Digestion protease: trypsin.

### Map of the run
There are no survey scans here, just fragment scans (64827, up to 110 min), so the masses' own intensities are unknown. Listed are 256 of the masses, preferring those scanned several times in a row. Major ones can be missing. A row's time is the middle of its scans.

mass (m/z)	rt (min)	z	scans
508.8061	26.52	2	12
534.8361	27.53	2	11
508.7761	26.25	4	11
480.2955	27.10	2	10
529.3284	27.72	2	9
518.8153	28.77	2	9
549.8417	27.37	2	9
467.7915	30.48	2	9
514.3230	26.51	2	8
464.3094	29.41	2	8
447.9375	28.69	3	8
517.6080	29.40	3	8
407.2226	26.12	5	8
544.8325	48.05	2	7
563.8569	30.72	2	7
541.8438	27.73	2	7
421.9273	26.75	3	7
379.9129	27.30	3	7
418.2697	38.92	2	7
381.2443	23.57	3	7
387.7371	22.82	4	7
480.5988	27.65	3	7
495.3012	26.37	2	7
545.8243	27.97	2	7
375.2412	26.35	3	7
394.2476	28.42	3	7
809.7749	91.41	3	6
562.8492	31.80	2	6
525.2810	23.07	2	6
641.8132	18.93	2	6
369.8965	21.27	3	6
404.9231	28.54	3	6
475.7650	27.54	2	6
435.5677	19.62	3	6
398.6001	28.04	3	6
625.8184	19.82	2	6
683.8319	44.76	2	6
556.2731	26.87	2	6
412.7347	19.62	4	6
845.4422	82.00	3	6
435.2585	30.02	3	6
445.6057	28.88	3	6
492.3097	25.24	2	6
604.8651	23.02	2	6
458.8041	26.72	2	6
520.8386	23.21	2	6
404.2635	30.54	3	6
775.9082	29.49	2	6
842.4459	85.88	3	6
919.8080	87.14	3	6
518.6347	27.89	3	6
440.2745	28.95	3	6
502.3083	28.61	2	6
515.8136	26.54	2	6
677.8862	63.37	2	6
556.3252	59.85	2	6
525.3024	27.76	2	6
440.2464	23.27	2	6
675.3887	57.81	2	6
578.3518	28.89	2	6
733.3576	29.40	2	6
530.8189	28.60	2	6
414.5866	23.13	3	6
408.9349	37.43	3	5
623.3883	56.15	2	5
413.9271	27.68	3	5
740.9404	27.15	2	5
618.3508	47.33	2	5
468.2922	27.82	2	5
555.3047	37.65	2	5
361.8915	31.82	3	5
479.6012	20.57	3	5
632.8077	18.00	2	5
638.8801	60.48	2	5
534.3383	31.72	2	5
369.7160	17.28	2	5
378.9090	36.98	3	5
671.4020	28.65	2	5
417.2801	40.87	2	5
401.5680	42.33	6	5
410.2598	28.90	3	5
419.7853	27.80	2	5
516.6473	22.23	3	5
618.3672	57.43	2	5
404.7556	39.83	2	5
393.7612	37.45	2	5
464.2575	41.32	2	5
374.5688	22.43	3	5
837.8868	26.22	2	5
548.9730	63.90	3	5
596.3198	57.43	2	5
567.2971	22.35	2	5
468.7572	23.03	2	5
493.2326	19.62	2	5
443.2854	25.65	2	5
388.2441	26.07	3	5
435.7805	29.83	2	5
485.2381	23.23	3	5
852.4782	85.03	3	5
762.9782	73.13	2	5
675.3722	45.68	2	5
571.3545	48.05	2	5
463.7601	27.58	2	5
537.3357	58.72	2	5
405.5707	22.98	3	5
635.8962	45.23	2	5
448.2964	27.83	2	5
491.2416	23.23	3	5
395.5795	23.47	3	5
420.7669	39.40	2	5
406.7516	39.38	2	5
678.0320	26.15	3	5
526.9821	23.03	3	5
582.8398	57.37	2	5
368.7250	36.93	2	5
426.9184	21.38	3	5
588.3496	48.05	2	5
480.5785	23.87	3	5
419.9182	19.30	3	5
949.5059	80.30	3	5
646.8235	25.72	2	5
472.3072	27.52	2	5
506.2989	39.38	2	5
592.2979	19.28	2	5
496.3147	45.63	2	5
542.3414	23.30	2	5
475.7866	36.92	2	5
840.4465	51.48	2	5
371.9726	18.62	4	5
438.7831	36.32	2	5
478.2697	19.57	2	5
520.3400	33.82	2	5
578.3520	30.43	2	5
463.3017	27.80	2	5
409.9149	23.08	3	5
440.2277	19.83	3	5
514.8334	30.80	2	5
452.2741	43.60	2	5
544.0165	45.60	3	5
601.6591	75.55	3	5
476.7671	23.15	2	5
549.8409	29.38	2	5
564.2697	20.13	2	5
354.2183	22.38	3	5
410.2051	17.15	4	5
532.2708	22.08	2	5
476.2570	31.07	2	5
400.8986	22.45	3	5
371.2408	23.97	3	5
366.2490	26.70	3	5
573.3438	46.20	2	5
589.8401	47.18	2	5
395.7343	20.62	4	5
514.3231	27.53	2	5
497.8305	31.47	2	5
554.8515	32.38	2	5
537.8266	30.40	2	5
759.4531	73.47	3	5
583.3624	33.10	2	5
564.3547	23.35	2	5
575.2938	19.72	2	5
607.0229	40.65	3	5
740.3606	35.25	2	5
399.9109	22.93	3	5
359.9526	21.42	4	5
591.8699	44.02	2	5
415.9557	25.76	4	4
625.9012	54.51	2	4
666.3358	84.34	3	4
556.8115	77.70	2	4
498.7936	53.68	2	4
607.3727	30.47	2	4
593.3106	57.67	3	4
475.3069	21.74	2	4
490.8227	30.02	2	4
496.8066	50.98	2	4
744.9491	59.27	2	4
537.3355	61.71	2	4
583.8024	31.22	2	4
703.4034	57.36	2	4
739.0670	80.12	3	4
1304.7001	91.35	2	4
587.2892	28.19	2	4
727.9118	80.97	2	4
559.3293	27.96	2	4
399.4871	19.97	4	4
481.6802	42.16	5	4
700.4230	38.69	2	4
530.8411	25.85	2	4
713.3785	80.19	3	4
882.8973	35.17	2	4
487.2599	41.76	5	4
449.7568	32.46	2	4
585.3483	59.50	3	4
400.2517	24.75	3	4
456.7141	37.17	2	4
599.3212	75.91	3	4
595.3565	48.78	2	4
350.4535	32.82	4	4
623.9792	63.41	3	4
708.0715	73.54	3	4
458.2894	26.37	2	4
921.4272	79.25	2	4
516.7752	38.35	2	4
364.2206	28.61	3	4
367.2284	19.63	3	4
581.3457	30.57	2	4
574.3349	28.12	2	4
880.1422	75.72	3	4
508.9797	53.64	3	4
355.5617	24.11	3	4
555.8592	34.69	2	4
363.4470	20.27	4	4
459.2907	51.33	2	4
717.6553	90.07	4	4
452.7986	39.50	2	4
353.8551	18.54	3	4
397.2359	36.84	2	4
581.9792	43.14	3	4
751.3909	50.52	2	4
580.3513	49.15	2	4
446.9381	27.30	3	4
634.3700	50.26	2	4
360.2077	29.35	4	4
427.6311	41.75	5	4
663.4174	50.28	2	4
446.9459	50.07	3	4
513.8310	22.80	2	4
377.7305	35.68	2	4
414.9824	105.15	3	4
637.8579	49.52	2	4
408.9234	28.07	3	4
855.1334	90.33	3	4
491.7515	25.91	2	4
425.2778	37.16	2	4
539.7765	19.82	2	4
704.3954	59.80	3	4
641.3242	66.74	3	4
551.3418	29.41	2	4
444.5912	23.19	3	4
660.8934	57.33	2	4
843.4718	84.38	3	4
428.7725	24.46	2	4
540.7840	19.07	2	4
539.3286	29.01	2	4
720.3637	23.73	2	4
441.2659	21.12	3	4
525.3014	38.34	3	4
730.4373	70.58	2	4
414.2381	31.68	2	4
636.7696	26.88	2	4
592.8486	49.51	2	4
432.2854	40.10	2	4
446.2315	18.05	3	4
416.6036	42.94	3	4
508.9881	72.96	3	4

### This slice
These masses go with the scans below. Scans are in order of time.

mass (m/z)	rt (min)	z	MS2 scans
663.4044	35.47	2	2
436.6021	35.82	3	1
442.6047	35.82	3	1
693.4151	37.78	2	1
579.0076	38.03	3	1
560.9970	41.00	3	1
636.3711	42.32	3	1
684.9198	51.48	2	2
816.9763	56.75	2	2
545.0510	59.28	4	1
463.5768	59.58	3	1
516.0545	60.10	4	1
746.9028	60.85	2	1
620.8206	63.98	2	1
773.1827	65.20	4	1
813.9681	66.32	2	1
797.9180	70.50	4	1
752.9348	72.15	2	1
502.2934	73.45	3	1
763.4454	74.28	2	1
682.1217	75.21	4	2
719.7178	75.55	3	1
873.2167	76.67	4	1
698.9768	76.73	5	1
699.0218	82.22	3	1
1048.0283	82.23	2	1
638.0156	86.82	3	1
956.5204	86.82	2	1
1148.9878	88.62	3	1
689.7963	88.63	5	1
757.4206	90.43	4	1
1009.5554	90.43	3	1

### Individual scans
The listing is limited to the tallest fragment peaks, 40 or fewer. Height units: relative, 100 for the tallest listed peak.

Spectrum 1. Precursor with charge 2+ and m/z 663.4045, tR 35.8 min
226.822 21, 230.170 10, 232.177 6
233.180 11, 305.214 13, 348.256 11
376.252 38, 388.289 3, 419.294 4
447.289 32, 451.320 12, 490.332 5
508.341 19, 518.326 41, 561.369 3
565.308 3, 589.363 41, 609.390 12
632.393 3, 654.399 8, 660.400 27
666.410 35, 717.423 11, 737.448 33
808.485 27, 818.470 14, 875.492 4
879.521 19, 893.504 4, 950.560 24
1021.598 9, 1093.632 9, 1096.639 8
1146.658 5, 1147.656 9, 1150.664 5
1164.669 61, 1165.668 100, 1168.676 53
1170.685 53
Identified fragments:
* 518.326 = b3
* 589.363 = b4
* 376.252 = b1
* 666.410 = y4
* 737.448 = y5
* 447.289 = b2
* 660.400 = b5
* 808.485 = y6
* 950.560 = y8
* 879.521 = y7
* 508.341 = y2
* 818.470 = b7
* 305.214 = tag ion
* 451.320 = y1
* 609.390 = y3
* 348.256 = a1
* 717.423 = b6
* 654.399 = precursor-H2O^2+
* 490.332 = a3
* 875.492 = b8
* 419.294 = a2
* 561.369 = a4
Best candidate: (+304.21)-AAAAAGTGK(+304.21)
How sure: very strong, 99%

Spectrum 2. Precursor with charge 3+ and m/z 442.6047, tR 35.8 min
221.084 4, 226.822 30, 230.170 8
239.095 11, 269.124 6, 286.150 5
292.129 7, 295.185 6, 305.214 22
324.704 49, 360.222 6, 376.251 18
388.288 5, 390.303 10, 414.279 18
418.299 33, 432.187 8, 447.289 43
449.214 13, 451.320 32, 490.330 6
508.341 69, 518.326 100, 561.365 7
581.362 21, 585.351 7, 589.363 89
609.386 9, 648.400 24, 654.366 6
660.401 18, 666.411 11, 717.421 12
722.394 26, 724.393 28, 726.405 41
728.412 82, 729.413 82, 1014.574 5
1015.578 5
The same neutral mass as scan 1, in a different charge state and at about the same time. The peaks in common include that scan's b3, b4, b5, b6, y1, y2, y3 and y4.
Identified fragments:
* 518.326 = b3
* 589.363 = b4
* 508.341 = y2
* 324.704 = y4-H2O^2+
* 447.289 = b2
* 451.320 = y1
* 648.400 = y4-H2O
* 305.214 = tag ion
* 376.251 = b1
* 660.401 = b5
* 717.421 = b6
* 666.411 = y4
* 609.386 = y3
* 561.365 = a4
* 490.330 = a3
* 360.222 = y5-H2O^2+
Best candidate: (+304.21)-AAAAAGTGK(+304.21)
How sure: very strong, 99%

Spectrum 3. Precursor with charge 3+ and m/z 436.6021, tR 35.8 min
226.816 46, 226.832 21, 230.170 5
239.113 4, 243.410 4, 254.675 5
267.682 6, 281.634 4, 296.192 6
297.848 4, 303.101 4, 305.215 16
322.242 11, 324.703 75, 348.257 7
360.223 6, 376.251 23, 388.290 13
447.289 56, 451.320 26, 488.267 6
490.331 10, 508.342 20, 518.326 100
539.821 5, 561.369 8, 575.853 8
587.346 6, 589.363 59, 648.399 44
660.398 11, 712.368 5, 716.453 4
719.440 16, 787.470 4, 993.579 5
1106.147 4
Compared with scan 2, the neutral mass is about 18.01 Da lighter. The peaks in common include that scan's b1, b2, b3, b4, b5, y1 and y2. Moved by the same mass: that scan's y4 to 648.399.
Identified fragments:
* 518.326 = b3
* 324.703 = y4^2+
* 589.363 = b4
* 447.289 = b2
* 648.399 = y4
* 451.320 = y1
* 376.251 = b1
* 508.342 = y2
* 305.215 = tag ion
* 719.440 = y5
* 660.398 = b5
* 490.331 = a3
* 561.369 = a4
* 348.257 = a1
* 296.192 = y3^2+
* 360.223 = y5^2+
* 254.675 = y2^2+
Best candidate: (+304.21)-AAAAAGT(-18.01)GK(+304.21)
How sure: strong, 90%

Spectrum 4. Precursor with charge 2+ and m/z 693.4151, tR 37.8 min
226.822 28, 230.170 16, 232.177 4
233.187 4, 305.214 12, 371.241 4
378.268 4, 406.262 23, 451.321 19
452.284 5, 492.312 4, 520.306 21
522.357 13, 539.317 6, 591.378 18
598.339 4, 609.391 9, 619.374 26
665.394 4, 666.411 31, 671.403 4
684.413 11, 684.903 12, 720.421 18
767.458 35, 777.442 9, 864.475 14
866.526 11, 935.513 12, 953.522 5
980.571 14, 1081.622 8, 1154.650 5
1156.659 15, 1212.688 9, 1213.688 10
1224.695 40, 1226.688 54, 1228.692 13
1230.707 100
Identified fragments:
* 767.458 = y5
* 666.411 = y4
* 619.374 = b3
* 406.262 = b1
* 520.306 = b2
* 451.321 = y1
* 720.421 = b4
* 591.378 = a3
* 980.571 = y7
* 864.475 = b6
* 522.357 = y2
* 935.513 = b7
* 684.903 = precursor-NH3^2+
* 305.214 = tag ion
* 684.413 = precursor-H2O^2+
* 866.526 = y6
* 777.442 = b5
* 609.391 = y3
* 492.312 = a2
* 378.268 = a1
Best candidate: (+304.21)-TNVTGSAK(+304.21)
How sure: very strong, 99%

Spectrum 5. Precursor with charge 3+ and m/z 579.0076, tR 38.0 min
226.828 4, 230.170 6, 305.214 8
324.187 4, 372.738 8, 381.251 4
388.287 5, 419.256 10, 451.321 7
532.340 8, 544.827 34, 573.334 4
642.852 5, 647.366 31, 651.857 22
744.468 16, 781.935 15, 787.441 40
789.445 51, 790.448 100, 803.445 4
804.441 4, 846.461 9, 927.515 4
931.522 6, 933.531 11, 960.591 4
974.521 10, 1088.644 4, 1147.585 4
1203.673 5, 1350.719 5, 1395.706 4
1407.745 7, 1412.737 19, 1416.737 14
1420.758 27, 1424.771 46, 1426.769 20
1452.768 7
Identified fragments:
* 544.827 = y7^2+
* 647.366 = b3
* 744.468 = y4-NH3
* 974.521 = b6
* 419.256 = b1
* 846.461 = b5
* 305.214 = tag ion
* 372.738 = y4-NH3^2+
* 532.340 = b2
* 451.321 = y1
* 642.852 = b9^2+
* 1203.673 = y8
* 381.251 = y4^2+
* 960.591 = y6
* 1088.644 = y7
* 573.334 = precursor-NH3^3+
Best candidate: (+304.21)-NLDQAQPGRK(+304.21)
How sure: very strong, 99%

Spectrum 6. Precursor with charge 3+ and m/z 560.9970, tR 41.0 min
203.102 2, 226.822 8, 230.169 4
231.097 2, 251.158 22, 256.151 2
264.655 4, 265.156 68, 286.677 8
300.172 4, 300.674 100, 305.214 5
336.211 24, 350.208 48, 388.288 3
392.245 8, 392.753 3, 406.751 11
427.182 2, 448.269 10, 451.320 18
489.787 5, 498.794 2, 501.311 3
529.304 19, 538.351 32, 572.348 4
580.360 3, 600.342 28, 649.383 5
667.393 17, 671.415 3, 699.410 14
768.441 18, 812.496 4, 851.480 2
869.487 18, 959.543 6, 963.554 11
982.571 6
Identified fragments:
* 300.674 = b3^2+
* 265.156 = b2^2+
* 350.208 = b4^2+
* 538.351 = y2
* 600.342 = b3
* 529.304 = b2
* 869.487 = y5
* 451.320 = y1
* 768.441 = y4
* 667.393 = y3
* 699.410 = b4
* 406.751 = b5^2+
* 448.269 = b6-H2O^2+
* 392.245 = b1
* 982.571 = y6
* 305.214 = tag ion
* 649.383 = y3-H2O
* 812.496 = b5
* 572.348 = a3
* 671.415 = a4
* 501.311 = a2
* 851.480 = y5-H2O
* 498.794 = b7-H2O^2+
* 231.097 = int(TE)
* 256.151 = b2-H2O^2+
* 203.102 = int(TT)
Best candidate: (+304.21)-SHAVLTTESK(+304.21)
How sure: very strong, 99%

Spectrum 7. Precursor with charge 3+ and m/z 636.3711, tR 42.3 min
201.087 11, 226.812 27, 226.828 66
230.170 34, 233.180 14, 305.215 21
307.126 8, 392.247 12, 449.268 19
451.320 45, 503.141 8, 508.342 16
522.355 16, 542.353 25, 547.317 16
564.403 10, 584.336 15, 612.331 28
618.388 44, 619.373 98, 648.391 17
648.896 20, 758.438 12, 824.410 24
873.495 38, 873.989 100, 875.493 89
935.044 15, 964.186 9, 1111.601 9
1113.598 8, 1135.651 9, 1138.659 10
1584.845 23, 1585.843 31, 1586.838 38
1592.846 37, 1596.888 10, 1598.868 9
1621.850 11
Identified fragments:
* 451.320 = y1
* 612.331 = b3
* 542.353 = y4^2+
* 824.410 = b5
* 305.215 = tag ion
* 648.896 = y6^2+ isotope
* 449.268 = b2
* 648.391 = y6^2+
* 522.355 = y2
* 584.336 = a3
* 758.438 = y8^2+
* 392.247 = b1
Best candidate: (+304.21)-SGYPDK(+304.21)EAK(+304.21)
How sure: very strong, 99%

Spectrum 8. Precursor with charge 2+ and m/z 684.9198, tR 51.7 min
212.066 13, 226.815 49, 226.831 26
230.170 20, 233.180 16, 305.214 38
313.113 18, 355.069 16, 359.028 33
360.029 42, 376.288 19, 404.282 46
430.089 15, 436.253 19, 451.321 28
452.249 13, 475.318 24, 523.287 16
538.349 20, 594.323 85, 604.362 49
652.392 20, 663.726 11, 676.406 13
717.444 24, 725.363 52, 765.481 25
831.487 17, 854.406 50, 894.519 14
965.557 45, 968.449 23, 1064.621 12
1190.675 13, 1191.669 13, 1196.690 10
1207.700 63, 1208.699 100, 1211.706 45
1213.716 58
Identified fragments:
* 604.362 = b3
* 404.282 = b1
* 965.557 = y6
* 305.214 = tag ion
* 451.321 = y1
* 765.481 = y4
* 475.318 = b2
* 717.444 = b4
* 538.349 = y2
* 652.392 = y3
* 376.288 = a1
* 831.487 = b5
* 894.519 = y5
* 676.406 = precursor-NH3^2+
Best candidate: (+304.21)-VAELNSK(+304.21)
How sure: very strong, 99%

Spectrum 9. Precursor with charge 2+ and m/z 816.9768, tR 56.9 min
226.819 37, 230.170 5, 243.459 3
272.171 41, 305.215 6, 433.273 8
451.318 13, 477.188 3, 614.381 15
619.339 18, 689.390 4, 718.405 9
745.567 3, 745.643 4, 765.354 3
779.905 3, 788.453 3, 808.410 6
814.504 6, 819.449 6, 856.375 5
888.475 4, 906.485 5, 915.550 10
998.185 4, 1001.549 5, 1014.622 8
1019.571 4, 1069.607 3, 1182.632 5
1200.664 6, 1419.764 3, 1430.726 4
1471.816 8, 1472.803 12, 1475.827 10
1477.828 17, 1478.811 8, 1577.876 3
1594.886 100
Identified fragments:
* 619.339 = b3
* 614.381 = y2
* 451.318 = y1
* 915.550 = y5
* 718.405 = b4
* 433.273 = b1
* 1014.622 = y6
* 814.504 = y4
* 819.449 = b5
* 1200.664 = y8
* 305.215 = tag ion
* 1182.632 = b8
* 906.485 = b6
* 1001.549 = b7-H2O
* 1019.571 = b7
* 888.475 = b6-H2O
Best candidate: (+304.21)-QADVTSIYK(+304.21)
How sure: very strong, 99%

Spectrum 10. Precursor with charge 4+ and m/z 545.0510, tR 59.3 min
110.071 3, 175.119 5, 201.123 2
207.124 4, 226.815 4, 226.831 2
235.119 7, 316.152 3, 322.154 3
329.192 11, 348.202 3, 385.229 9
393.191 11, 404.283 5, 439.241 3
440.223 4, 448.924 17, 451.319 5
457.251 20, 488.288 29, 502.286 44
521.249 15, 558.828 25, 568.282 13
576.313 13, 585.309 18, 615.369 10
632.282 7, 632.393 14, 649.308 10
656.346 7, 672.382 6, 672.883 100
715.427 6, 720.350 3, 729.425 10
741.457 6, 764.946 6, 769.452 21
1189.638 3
Identified fragments:
* 672.883 = b9^2+
* 502.286 = b6^2+
* 558.828 = b7^2+
* 769.452 = b4
* 457.251 = y4-CH4SO
* 585.309 = y5-CH4SO
* 448.924 = b9^3+
* 521.249 = y4
* 632.393 = b3
* 576.313 = int(PHILD)
* 329.192 = y3-CH4SO
* 393.191 = y3
* 729.425 = b10^2+
* 615.369 = b8^2+
* 649.308 = y5
* 385.229 = b4^2+
* 235.119 = int(HP)
* 632.282 = y5-NH3
* 656.346 = y11^2+
* 764.946 = b11^2+
* 741.457 = a4
* 404.283 = b1
* 175.119 = y1
* 207.124 = int(HP-CO)
* 720.350 = y6
* 348.202 = int(PHI)
* 322.154 = y2
* 110.071 = imm. H
Best candidate: (+304.21)-VVEHPHILDIAQQAM(+15.99)R
How sure: very strong, 99%

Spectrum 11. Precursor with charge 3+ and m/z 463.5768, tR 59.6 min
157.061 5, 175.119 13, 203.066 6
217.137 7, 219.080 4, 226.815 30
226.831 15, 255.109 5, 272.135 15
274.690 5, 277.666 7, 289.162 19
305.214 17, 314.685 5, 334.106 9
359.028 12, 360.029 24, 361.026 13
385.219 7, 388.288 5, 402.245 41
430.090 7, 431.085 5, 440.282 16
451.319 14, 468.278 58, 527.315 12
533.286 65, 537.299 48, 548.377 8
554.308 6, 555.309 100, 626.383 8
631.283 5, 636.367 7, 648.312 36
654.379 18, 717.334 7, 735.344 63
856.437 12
Identified fragments:
* 555.309 = b2
* 533.286 = y4
* 735.344 = y6
* 468.278 = b1
* 537.299 = b2-H2O
* 402.245 = y3
* 648.312 = y5
* 289.162 = y2
* 654.379 = b3
* 305.214 = tag ion
* 440.282 = a1
* 272.135 = y2-NH3
* 175.119 = y1
* 856.437 = b5
* 527.315 = a2
* 334.106 = int(SDM)
* 626.383 = a3
* 636.367 = b3-H2O
* 717.334 = y6-H2O
* 385.219 = y3-NH3
* 203.066 = int(SD)
* 631.283 = y5-NH3
Best candidate: (+304.21)-YSVSDMINR
How sure: very strong, 99%

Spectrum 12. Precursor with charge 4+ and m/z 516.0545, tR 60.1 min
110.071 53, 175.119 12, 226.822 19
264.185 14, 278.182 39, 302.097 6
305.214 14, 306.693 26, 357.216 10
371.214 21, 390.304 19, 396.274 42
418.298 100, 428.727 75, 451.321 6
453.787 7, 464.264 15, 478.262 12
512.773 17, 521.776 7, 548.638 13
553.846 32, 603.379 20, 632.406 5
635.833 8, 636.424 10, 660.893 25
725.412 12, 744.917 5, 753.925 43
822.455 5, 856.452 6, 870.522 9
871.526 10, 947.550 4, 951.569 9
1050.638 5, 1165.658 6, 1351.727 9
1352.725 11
Identified fragments:
* 418.298 = b1
* 428.727 = b5^2+
* 110.071 = imm. H
* 753.925 = y11^2+
* 396.274 = y4^2+
* 278.182 = b2^2+
* 553.846 = y7^2+
* 306.693 = b3^2+
* 660.893 = y9^2+
* 371.214 = b4^2+
* 603.379 = y8^2+
* 390.304 = a1
* 512.773 = b7-H2O^2+
* 305.214 = tag ion
* 548.638 = y12^3+
* 175.119 = y1
* 725.412 = y10^2+
* 478.262 = b6^2+
* 635.833 = b9^2+
* 521.776 = b7^2+
* 453.787 = y5^2+
* 302.097 = int(GED)
* 856.452 = b5
* 744.917 = y11-H2O^2+
* 822.455 = y12^2+
Best candidate: (+304.21)-LHGEDVSLDALK(+304.21)R
How sure: very strong, 99%

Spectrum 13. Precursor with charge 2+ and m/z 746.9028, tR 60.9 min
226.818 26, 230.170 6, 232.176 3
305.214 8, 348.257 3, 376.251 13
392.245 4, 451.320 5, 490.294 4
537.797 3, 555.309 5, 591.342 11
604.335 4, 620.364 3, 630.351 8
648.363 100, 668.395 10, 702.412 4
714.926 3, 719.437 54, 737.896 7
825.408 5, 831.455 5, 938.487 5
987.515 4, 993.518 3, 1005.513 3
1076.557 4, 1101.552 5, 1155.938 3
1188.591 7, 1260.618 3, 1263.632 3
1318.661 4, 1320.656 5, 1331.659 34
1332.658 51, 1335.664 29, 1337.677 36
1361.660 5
Identified fragments:
* 668.395 = b3
* 305.214 = tag ion
* 737.896 = precursor-H2O^2+
* 555.309 = b2
* 825.408 = y7
* 1101.552 = y9
* 831.455 = b4
* 938.487 = y8
* 1076.557 = b7
* 392.245 = b1
* 987.515 = b6-H2O
* 1005.513 = b6
Best candidate: (+304.21)-SYLYSSALER
How sure: strong, 90%

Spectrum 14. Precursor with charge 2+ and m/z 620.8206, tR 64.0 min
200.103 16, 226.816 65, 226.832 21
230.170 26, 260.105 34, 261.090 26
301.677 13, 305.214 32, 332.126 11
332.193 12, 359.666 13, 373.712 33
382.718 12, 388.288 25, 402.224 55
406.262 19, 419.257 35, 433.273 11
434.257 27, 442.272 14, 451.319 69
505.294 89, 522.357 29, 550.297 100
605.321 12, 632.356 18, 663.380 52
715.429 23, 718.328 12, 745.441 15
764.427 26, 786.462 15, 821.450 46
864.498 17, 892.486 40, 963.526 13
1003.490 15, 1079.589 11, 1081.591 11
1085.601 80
Identified fragments:
* 550.297 = b2
* 663.380 = b3
* 821.450 = b5
* 892.486 = b6
* 419.257 = b1
* 260.105 = y2-H2O
* 305.214 = tag ion
* 764.427 = b4
* 261.090 = y2-NH3
* 864.498 = a6
* 200.103 = int(GAA)
* 963.526 = b7
* 332.126 = y3-NH3
Best candidate: (+304.21)-NMITGAAQM
How sure: very strong, 99%

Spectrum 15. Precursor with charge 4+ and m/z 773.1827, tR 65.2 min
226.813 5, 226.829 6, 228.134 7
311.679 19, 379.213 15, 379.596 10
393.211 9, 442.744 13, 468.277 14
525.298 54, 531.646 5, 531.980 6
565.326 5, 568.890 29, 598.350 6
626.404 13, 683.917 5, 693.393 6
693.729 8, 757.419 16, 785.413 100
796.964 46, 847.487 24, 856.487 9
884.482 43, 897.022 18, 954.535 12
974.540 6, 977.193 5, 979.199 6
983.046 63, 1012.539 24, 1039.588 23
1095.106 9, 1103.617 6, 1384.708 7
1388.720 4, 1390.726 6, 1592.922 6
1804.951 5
Identified fragments:
* 785.413 = b4
* 983.046 = y12^2+
* 525.298 = b2
* 796.964 = y8^2+
* 884.482 = b5
* 568.890 = y4^2+
* 847.487 = y9^2+
* 1012.539 = b6
* 1039.588 = y13^2+
* 897.022 = y10^2+
* 757.419 = a4
* 468.277 = b1
* 626.404 = y5^2+
* 954.535 = y11^2+
* 379.596 = y4^3+
* 856.487 = a5
* 1095.106 = y14-NH3^2+
* 693.729 = y13^3+ isotope
* 228.134 = int(VQ)
* 1103.617 = y14^2+
* 531.980 = y8^3+ isotope
* 598.350 = y10^3+
* 693.393 = y13^3+
* 974.540 = y12-NH3^2+
* 1592.922 = y8
* 565.326 = y9^3+
* 683.917 = y6^2+
* 531.646 = y8^3+
Best candidate: (+304.21)-YGPYVQLGDVTPEDDK(+304.21)PK(+304.21)R
How sure: very strong, 99%

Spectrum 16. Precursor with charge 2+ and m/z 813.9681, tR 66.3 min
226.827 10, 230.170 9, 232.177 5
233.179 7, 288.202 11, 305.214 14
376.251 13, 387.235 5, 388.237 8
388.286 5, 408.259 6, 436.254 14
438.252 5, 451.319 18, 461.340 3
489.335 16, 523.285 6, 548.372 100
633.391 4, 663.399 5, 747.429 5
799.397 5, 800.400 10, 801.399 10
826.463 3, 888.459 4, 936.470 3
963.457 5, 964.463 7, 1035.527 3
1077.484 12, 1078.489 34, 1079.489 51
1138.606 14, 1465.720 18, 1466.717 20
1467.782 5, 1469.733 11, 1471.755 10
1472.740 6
Identified fragments:
* 451.319 = y1
* 489.335 = b2
* 1138.606 = y7
* 305.214 = tag ion
* 376.251 = b1
* 747.429 = y4-H2O
* 461.340 = a2
Best candidate: (+304.21)-ALPEFAQDK(+304.21)
How sure: strong, 90%
Likely co-fragmented peptide: (+304.21)-MSFEYDPK(+304.21), charge 2, m/z 812.93; its peaks: b2 523.285, y2 548.372, y3 663.399, b4 799.397, y4 826.463, b6 1077.484

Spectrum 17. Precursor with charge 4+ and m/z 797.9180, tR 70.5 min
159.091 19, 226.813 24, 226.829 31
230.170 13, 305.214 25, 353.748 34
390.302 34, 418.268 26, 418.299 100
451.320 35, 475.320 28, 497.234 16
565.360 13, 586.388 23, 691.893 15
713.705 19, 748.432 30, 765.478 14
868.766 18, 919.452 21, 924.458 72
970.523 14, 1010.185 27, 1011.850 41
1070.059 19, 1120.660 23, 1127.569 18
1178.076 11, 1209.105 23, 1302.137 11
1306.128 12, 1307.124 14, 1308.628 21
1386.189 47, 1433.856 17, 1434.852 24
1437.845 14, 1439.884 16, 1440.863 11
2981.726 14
Identified fragments:
* 418.299 = b1
* 924.458 = y21^3+
* 1386.189 = y21^2+
* 451.320 = y1
* 390.302 = a1
* 353.748 = y3^2+
* 418.268 = y4^2+
* 305.214 = tag ion
* 1209.105 = y18^2+
* 586.388 = b3
* 713.705 = y16^3+
* 159.091 = imm. W
* 1070.059 = y16^2+
* 1127.569 = y17^2+
* 1302.137 = y19^2+
Best candidate: (+304.21)-IPAWYDEAGNVYVGRNEDEVRK(+304.21)
How sure: strong, 90%

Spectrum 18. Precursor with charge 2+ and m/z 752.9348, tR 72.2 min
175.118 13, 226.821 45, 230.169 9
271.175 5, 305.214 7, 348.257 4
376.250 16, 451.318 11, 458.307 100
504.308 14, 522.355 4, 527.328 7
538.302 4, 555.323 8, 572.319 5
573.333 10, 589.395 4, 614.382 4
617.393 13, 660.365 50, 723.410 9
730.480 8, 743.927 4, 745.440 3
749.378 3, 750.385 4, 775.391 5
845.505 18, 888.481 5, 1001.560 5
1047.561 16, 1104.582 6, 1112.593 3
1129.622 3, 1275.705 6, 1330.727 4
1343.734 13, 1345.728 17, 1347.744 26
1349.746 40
Identified fragments:
* 458.307 = y4
* 660.365 = y6
* 845.505 = b5
* 376.250 = b1
* 1047.561 = b7
* 504.308 = b2
* 175.118 = y1
* 617.393 = b3
* 573.333 = y5
* 555.323 = y5-H2O
* 730.480 = b4
* 305.214 = tag ion
* 1104.582 = b8
* 271.175 = y2-NH3
* 775.391 = y7
* 1001.560 = y9
* 888.481 = y8
* 743.927 = precursor-H2O^2+
* 348.257 = a1
* 589.395 = a3
* 1112.593 = y10-NH3
* 1129.622 = y10
Best candidate: (+304.21)-AQLLDSDGLLR
How sure: very strong, 99%

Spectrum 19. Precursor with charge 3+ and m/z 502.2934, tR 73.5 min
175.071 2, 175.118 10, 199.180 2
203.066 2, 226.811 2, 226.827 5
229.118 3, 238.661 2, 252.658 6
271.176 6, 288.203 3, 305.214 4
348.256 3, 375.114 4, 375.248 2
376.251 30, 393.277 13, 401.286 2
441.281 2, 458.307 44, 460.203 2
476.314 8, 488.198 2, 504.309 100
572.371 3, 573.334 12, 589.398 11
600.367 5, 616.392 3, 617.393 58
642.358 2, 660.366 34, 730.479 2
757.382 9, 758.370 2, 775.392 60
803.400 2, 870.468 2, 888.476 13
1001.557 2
Same neutral mass as scan 18, in a different charge state. Shared peaks include scan 18's b4, y1, y4, y5, y6, y7, y8 and y9.
Identified fragments:
* 504.309 = b2
* 775.392 = y7
* 617.393 = b3
* 458.307 = y4
* 660.366 = y6
* 376.251 = b1
* 888.476 = y8
* 573.334 = y5
* 589.398 = a3
* 175.118 = y1
* 757.382 = y7-H2O
* 476.314 = a2
* 271.176 = y2-NH3
* 600.367 = b3-NH3
* 305.214 = tag ion
* 375.114 = int(DSDG)
* 348.256 = a1
* 229.118 = int(LD)
* 288.203 = y2
* 758.370 = y7-NH3
* 870.468 = y8-H2O
* 1001.557 = y9
* 730.479 = b4
* 401.286 = y3
* 642.358 = y6-H2O
* 175.071 = int(DS-CO)
* 441.281 = y4-NH3
* 203.066 = int(DS)
Best candidate: (+304.21)-AQLLDSDGLLR
How sure: very strong, 99%

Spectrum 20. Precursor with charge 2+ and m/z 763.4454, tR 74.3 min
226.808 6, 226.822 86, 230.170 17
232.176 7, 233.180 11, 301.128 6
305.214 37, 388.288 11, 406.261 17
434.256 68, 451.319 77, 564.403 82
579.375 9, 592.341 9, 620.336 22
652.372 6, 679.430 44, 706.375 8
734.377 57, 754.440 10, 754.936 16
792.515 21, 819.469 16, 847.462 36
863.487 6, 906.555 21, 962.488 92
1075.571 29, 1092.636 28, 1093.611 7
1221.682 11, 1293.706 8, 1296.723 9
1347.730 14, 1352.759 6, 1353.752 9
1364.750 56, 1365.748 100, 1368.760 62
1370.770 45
Identified fragments:
* 962.488 = b5
* 564.403 = y2
* 451.319 = y1
* 434.256 = b1
* 734.377 = b3
* 679.430 = y3
* 305.214 = tag ion
* 847.462 = b4
* 1075.571 = b6
* 1092.636 = y6
* 620.336 = b2
* 792.515 = y4
* 906.555 = y5
* 406.261 = a1
* 754.936 = precursor-NH3^2+
* 819.469 = a4
* 754.440 = precursor-H2O^2+
* 592.341 = a2
* 301.128 = int(WN)
Best candidate: (+304.21)-EWNIDLK(+304.21)
How sure: very strong, 99%

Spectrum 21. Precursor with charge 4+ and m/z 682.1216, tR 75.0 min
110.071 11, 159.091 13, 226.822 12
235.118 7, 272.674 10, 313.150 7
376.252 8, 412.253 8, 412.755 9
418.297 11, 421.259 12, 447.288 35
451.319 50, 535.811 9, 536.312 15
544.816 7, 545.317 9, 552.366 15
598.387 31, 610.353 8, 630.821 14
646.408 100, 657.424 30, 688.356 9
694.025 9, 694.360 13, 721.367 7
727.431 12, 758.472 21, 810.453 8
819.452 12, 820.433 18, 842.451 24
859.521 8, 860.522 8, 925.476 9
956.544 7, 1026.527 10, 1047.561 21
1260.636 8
Identified fragments:
* 646.408 = b3
* 451.319 = y1
* 552.366 = y2
* 630.821 = y8^2+
* 694.360 = y15^3+ isotope
* 110.071 = imm. H
* 418.297 = b1
* 1026.527 = y6
* 925.476 = y5
* 694.025 = y15^3+
* 810.453 = y4
* 610.353 = b8^2+
* 1260.636 = y8
* 721.367 = int(PPLHEF)
Best candidate: (+304.21)-LLDPPLHEFVPHTDEETK(+304.21)
How sure: very strong, 99%
Likely co-fragmented peptide: (+304.21)-AAPLTTQTIDEFK(+304.21), charge 3, m/z 681.73; its peaks: b2 447.288, y2 598.387, b4 657.424, y3 727.431, b5 758.472, y4 842.451, b6 859.521

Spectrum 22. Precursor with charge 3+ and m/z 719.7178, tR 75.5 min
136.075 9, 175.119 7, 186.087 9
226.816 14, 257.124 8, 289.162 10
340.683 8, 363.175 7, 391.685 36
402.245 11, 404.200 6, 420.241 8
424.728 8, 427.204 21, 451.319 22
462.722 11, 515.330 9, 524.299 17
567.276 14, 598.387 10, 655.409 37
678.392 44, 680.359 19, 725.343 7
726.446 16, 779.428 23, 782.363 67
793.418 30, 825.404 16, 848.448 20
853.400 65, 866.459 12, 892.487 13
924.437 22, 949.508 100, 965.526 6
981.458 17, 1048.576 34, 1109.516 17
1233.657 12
Identified fragments:
* 655.409 = y3
* 779.428 = b4
* 451.319 = y1
* 848.448 = b5-H2O
* 680.359 = b3
* 726.446 = y4
* 567.276 = b2
* 866.459 = b5
* 598.387 = y2
* 136.075 = imm. Y
* 965.526 = b6
Best candidate: (+304.21)-M(+15.99)DLVSVSTDYAGFK(+304.21)
How sure: very strong, 98%

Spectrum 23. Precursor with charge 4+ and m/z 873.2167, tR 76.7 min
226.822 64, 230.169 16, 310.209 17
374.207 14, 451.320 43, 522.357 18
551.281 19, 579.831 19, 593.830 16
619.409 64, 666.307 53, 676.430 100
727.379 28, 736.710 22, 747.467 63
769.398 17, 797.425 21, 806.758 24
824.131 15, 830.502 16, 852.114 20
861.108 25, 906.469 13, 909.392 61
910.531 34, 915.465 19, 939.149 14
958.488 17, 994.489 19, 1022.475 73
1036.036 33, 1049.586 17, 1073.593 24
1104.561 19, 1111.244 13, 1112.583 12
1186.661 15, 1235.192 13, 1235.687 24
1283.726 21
Identified fragments:
* 676.430 = y4
* 619.409 = y3
* 747.467 = y5
* 451.320 = y1
* 910.531 = y6
* 1235.687 = y16^2+ isotope
* 1073.593 = y7
* 1283.726 = y9
* 551.281 = b2
* 522.357 = y2
* 310.209 = y3^2+
* 1049.586 = int(PQYIK(+304.21)D)
* 374.207 = int(PIY)
* 1235.192 = y16^2+
Best candidate: (+304.21)-MDNGEGLPQYIK(+304.21)DHPIYYAGPAK(+304.21)
How sure: strong, 90%

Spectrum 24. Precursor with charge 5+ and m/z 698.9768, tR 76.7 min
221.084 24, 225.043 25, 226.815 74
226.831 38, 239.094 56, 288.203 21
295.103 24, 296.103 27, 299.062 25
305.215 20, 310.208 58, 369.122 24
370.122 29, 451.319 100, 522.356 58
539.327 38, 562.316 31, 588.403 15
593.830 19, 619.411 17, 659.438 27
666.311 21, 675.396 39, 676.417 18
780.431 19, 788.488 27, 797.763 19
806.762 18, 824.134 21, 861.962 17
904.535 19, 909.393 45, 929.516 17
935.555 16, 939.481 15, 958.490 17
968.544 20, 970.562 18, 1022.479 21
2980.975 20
Against scan 23, the neutral mass is about 1.01 Da heavier. Shared peaks include that scan's y1, y2, y3 and y3^2+.
Identified fragments:
* 451.319 = y1
* 310.208 = y3^2+
* 522.356 = y2
* 909.393 = b6
* 666.311 = b3
* 1022.479 = b7
* 305.215 = tag ion
* 806.762 = b16^3+
* 619.411 = y3
Best candidate: (+304.21)-MDN(+0.98)GEGLPQYIK(+304.21)DHPIYYAGPAK(+304.21)
How sure: strong, 85%
Not ruled out: another sequence or form - very weak, 15%

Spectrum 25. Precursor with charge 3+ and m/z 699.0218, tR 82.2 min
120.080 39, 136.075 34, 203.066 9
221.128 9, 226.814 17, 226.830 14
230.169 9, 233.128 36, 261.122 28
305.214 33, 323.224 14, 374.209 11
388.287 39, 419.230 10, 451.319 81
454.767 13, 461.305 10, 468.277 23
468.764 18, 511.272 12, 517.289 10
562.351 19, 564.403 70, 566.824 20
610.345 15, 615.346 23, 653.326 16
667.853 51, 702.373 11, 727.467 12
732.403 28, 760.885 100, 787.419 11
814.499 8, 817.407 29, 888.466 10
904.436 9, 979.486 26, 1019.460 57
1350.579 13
Identified fragments:
* 451.319 = y1
* 564.403 = y2
* 1019.460 = b6
* 120.080 = imm. F
* 136.075 = imm. Y
* 305.214 = tag ion
* 817.407 = b4
* 615.346 = b2
* 468.277 = b1
* 1350.579 = b9-H2O
* 727.467 = y3
* 702.373 = b3
* 904.436 = b5
* 203.066 = int(SD)
* 814.499 = y4
Best candidate: (+304.21)-YFSDSDFDSYLK(+304.21)
How sure: very strong, 99%

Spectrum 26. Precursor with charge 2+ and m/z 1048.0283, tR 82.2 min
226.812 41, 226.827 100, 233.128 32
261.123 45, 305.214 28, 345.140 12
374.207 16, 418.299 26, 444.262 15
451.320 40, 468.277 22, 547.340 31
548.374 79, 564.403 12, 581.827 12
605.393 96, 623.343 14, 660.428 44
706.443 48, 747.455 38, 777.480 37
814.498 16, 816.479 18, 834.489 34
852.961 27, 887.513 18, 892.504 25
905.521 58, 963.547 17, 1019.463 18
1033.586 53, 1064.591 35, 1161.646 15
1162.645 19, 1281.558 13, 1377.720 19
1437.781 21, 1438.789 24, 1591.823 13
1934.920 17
The same neutral mass as scan 25, in a different charge state and at about the same time. The peaks in common include that scan's b1, b6, y1, y2 and y4.
Identified fragments:
* 451.320 = y1
* 305.214 = tag ion
* 468.277 = b1
* 1019.463 = b6
* 814.498 = y4
* 1281.558 = b8
* 564.403 = y2
Best candidate: (+304.21)-YFSDSDFDSYLK(+304.21)
How sure: strong, 90%
Likely co-fragmented peptide: (+304.21)-IELSSAQQTDVNLPYITADATGPK(+304.21), charge 3, m/z 1047.57; its peaks: b2 547.340, y2 548.374, y3 605.393, b3 660.428, y4 706.443, b4 747.455, y5 777.480, b5 834.489, y6 892.504, b6 905.521, y7 963.547, b7 1033.586, y8 1064.591, b8 1161.646, b10 1377.720, y11 1437.781

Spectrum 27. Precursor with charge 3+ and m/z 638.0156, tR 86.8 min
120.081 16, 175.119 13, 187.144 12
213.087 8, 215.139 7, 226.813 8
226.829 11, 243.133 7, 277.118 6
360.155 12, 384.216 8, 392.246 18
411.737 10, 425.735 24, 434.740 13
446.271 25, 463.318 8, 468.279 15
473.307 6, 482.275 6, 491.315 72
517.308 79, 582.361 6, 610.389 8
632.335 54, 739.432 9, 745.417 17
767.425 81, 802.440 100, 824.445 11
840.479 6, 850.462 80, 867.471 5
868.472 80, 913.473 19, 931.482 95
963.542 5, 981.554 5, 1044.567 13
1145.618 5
Identified fragments:
* 802.440 = y8
* 931.482 = y9
* 767.425 = b4
* 850.462 = b5-H2O
* 868.472 = b5
* 517.308 = y5
* 491.315 = b2
* 632.335 = y6
* 446.271 = y4
* 913.473 = y9-H2O
* 392.246 = b1
* 745.417 = y7
* 120.081 = imm. F
* 1044.567 = y10
* 175.119 = y1
* 187.144 = int(TI-CO)
* 739.432 = a4
* 463.318 = a2
* 610.389 = a3
* 215.139 = int(TI)
* 243.133 = int(IE)
* 840.479 = a5
* 473.307 = b2-H2O
* 277.118 = int(FE)
* 963.542 = b6-H2O
* 981.554 = b6
* 1145.618 = y11
Best candidate: (+304.21)-SVFETIEGLDAGTLR
How sure: very strong, 99%

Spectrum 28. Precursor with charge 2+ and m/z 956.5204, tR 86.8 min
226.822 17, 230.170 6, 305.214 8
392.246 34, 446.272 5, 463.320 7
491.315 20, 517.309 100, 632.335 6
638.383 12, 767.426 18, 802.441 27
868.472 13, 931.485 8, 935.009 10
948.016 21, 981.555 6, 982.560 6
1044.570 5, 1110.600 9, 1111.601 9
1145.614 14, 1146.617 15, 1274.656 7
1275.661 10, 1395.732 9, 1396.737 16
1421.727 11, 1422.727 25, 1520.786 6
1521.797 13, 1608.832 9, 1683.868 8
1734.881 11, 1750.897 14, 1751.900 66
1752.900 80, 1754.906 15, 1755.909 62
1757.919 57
The same neutral mass as scan 27, at another charge and at about the same time. Recurring here: scan 27's b6, y4, y5, y6, y8, y9, y10 and y11.
Identified fragments:
* 517.309 = y5
* 392.246 = b1
* 802.441 = y8
* 491.315 = b2
* 767.426 = b4
* 1146.617 = y11 isotope
* 1145.614 = y11
* 868.472 = b5
* 638.383 = b3
* 1421.727 = y13
* 1395.732 = b10
* 1111.601 = b7 isotope
* 1110.600 = b7
* 931.485 = y9
* 305.214 = tag ion
* 463.320 = a2
* 1274.656 = y12
* 982.560 = b6 isotope
* 981.555 = b6
* 1520.786 = y14
* 632.335 = y6
* 1044.570 = y10
* 446.272 = y4
Best candidate: (+304.21)-SVFETIEGLDAGTLR
How sure: very strong, 99%

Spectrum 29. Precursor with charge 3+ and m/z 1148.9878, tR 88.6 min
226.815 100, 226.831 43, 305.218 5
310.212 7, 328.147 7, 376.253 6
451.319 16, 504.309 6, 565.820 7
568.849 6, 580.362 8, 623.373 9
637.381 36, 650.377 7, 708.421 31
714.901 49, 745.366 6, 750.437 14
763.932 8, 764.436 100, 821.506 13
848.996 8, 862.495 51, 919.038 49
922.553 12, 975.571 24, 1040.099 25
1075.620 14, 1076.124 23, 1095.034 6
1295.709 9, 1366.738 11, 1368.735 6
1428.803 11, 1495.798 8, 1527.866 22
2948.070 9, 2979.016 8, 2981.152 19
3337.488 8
Identified fragments:
* 764.436 = b8^2+
* 862.495 = b10^2+
* 919.038 = b11^2+
* 714.901 = b7^2+
* 637.381 = y3
* 708.421 = y4
* 1040.099 = b13^2+
* 975.571 = b12^2+
* 1076.124 = b14^2+ isotope
* 1527.866 = b8
* 451.319 = y1
* 1075.620 = b14^2+
* 821.506 = y5
* 922.553 = y6
* 1428.803 = b7
* 1366.738 = y10
* 623.373 = int(PVIIEA)
* 1295.709 = y9
* 1495.798 = y11
* 580.362 = y2
* 565.820 = y8-H2O^2+
* 310.212 = int(PVI)
* 328.147 = int(PET)
* 650.377 = b6^2+
* 376.253 = b1
* 568.849 = b5^2+
* 504.309 = b2
Best candidate: (+304.21)-AQAEK(+304.21)YEVPVIIEAFPETLAGEK(+304.21)
How sure: very strong, 99%

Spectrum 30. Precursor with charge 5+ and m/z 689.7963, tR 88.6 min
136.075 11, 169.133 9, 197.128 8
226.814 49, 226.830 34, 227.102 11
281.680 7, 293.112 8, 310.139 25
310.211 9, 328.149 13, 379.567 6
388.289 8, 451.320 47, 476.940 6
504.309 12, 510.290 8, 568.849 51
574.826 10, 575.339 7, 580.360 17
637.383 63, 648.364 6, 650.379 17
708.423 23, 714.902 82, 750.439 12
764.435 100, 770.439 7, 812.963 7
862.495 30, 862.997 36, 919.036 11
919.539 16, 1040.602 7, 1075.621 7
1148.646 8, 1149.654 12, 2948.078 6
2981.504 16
Same neutral mass as scan 29, in a different charge state and at about the same time. The peaks in common include scan 29's b8^2+, b10^2+, b11^2+, b14^2+, y1, y2, y3 and y4.
Identified fragments:
* 764.435 = b8^2+
* 714.902 = b7^2+
* 637.383 = y3
* 568.849 = b5^2+
* 451.320 = y1
* 862.997 = b10^2+ isotope
* 862.495 = b10^2+
* 310.139 = int(PET-H2O)
* 708.423 = y4
* 580.360 = y2
* 650.379 = b6^2+
* 919.539 = b11^2+ isotope
* 328.149 = int(PET)
* 504.309 = b2
* 136.075 = imm. Y
* 919.036 = b11^2+
* 227.102 = int(PE)
* 574.826 = y8^2+
* 169.133 = int(VP-CO)
* 310.211 = int(PVI)
* 197.128 = int(VP)
* 1148.646 = y8
* 293.112 = int(YE)
* 812.963 = b9^2+
* 281.680 = y2-H2O^2+
* 1075.621 = b14^2+
* 648.364 = y9^2+
Best candidate: (+304.21)-AQAEK(+304.21)YEVPVIIEAFPETLAGEK(+304.21)
How sure: very strong, 99%

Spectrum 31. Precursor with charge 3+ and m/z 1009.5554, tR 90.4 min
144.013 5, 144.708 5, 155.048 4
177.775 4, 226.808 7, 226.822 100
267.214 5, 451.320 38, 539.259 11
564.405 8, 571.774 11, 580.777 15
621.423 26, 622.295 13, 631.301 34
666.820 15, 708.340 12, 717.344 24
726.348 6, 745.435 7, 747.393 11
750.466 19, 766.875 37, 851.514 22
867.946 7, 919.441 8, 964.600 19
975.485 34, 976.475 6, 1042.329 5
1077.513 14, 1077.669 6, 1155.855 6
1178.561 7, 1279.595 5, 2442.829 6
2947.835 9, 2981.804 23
Identified fragments:
* 451.320 = y1
* 621.423 = y3
* 851.514 = y5
* 750.466 = y4
* 964.600 = y6
* 1077.513 = b9
* 747.393 = b5
* 919.441 = b7
* 564.405 = y2
* 1178.561 = b10
* 1077.669 = y7
* 976.475 = b8
* 1279.595 = b11
Best candidate: (+304.21)-ANDAAGDGTTTATVLAQSIITEGLK(+304.21)
How sure: very strong, 99%

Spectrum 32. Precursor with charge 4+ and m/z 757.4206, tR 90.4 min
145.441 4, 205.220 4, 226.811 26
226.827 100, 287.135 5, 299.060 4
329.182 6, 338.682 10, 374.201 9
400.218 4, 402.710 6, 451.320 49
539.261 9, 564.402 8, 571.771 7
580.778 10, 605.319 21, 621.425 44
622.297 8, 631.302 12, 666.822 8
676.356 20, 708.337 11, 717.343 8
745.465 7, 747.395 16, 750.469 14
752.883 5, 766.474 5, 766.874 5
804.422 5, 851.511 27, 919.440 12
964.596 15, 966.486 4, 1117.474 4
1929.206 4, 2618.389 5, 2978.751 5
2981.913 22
The same neutral mass as scan 31, at another charge and at about the same time. The peaks in common include scan 31's b5, b7, y1, y2, y3, y4, y5 and y6.
Identified fragments:
* 451.320 = y1
* 621.425 = y3
* 851.511 = y5
* 605.319 = b3
* 676.356 = b4
* 747.395 = b5
* 964.596 = y6
* 750.469 = y4
* 919.440 = b7
* 564.402 = y2
* 329.182 = int(QSI)
* 804.422 = b6
* 287.135 = int(AQS)
* 400.218 = int(LAQS)
Best candidate: (+304.21)-ANDAAGDGTTTATVLAQSIITEGLK(+304.21)
How sure: strong, 90%

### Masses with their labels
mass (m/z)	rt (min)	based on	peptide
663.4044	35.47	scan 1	(+304.21)-AAAAAGTGK(+304.21)
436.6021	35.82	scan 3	(+304.21)-AAAAAGT(-18.01)GK(+304.21)
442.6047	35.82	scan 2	(+304.21)-AAAAAGTGK(+304.21)
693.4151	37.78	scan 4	(+304.21)-TNVTGSAK(+304.21)
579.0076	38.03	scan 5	(+304.21)-NLDQAQPGRK(+304.21)
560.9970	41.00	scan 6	(+304.21)-SHAVLTTESK(+304.21)
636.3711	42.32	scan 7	(+304.21)-SGYPDK(+304.21)EAK(+304.21)
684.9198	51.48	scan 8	(+304.21)-VAELNSK(+304.21)
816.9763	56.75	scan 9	(+304.21)-QADVTSIYK(+304.21)
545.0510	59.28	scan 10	(+304.21)-VVEHPHILDIAQQAM(+15.99)R
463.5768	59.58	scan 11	(+304.21)-YSVSDMINR
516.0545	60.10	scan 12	(+304.21)-LHGEDVSLDALK(+304.21)R
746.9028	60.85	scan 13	(+304.21)-SYLYSSALER
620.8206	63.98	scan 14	(+304.21)-NMITGAAQM
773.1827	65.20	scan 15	(+304.21)-YGPYVQLGDVTPEDDK(+304.21)PK(+304.21)R
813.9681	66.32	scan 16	(+304.21)-ALPEFAQDK(+304.21)
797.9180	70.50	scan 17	(+304.21)-IPAWYDEAGNVYVGRNEDEVRK(+304.21)
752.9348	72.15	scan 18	(+304.21)-AQLLDSDGLLR
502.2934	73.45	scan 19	(+304.21)-AQLLDSDGLLR
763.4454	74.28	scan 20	(+304.21)-EWNIDLK(+304.21)
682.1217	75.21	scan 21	(+304.21)-LLDPPLHEFVPHTDEETK(+304.21)
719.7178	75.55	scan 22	(+304.21)-M(+15.99)DLVSVSTDYAGFK(+304.21)
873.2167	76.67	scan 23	(+304.21)-MDNGEGLPQYIK(+304.21)DHPIYYAGPAK(+304.21)
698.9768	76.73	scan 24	(+304.21)-MDN(+0.98)GEGLPQYIK(+304.21)DHPIYYAGPAK(+304.21)
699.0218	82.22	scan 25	(+304.21)-YFSDSDFDSYLK(+304.21)
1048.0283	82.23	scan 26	(+304.21)-YFSDSDFDSYLK(+304.21)
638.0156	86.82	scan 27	(+304.21)-SVFETIEGLDAGTLR
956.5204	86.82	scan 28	(+304.21)-SVFETIEGLDAGTLR
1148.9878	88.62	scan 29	(+304.21)-AQAEK(+304.21)YEVPVIIEAFPETLAGEK(+304.21)
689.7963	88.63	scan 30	(+304.21)-AQAEK(+304.21)YEVPVIIEAFPETLAGEK(+304.21)
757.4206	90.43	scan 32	(+304.21)-ANDAAGDGTTTATVLAQSIITEGLK(+304.21)
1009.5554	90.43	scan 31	(+304.21)-ANDAAGDGTTTATVLAQSIITEGLK(+304.21)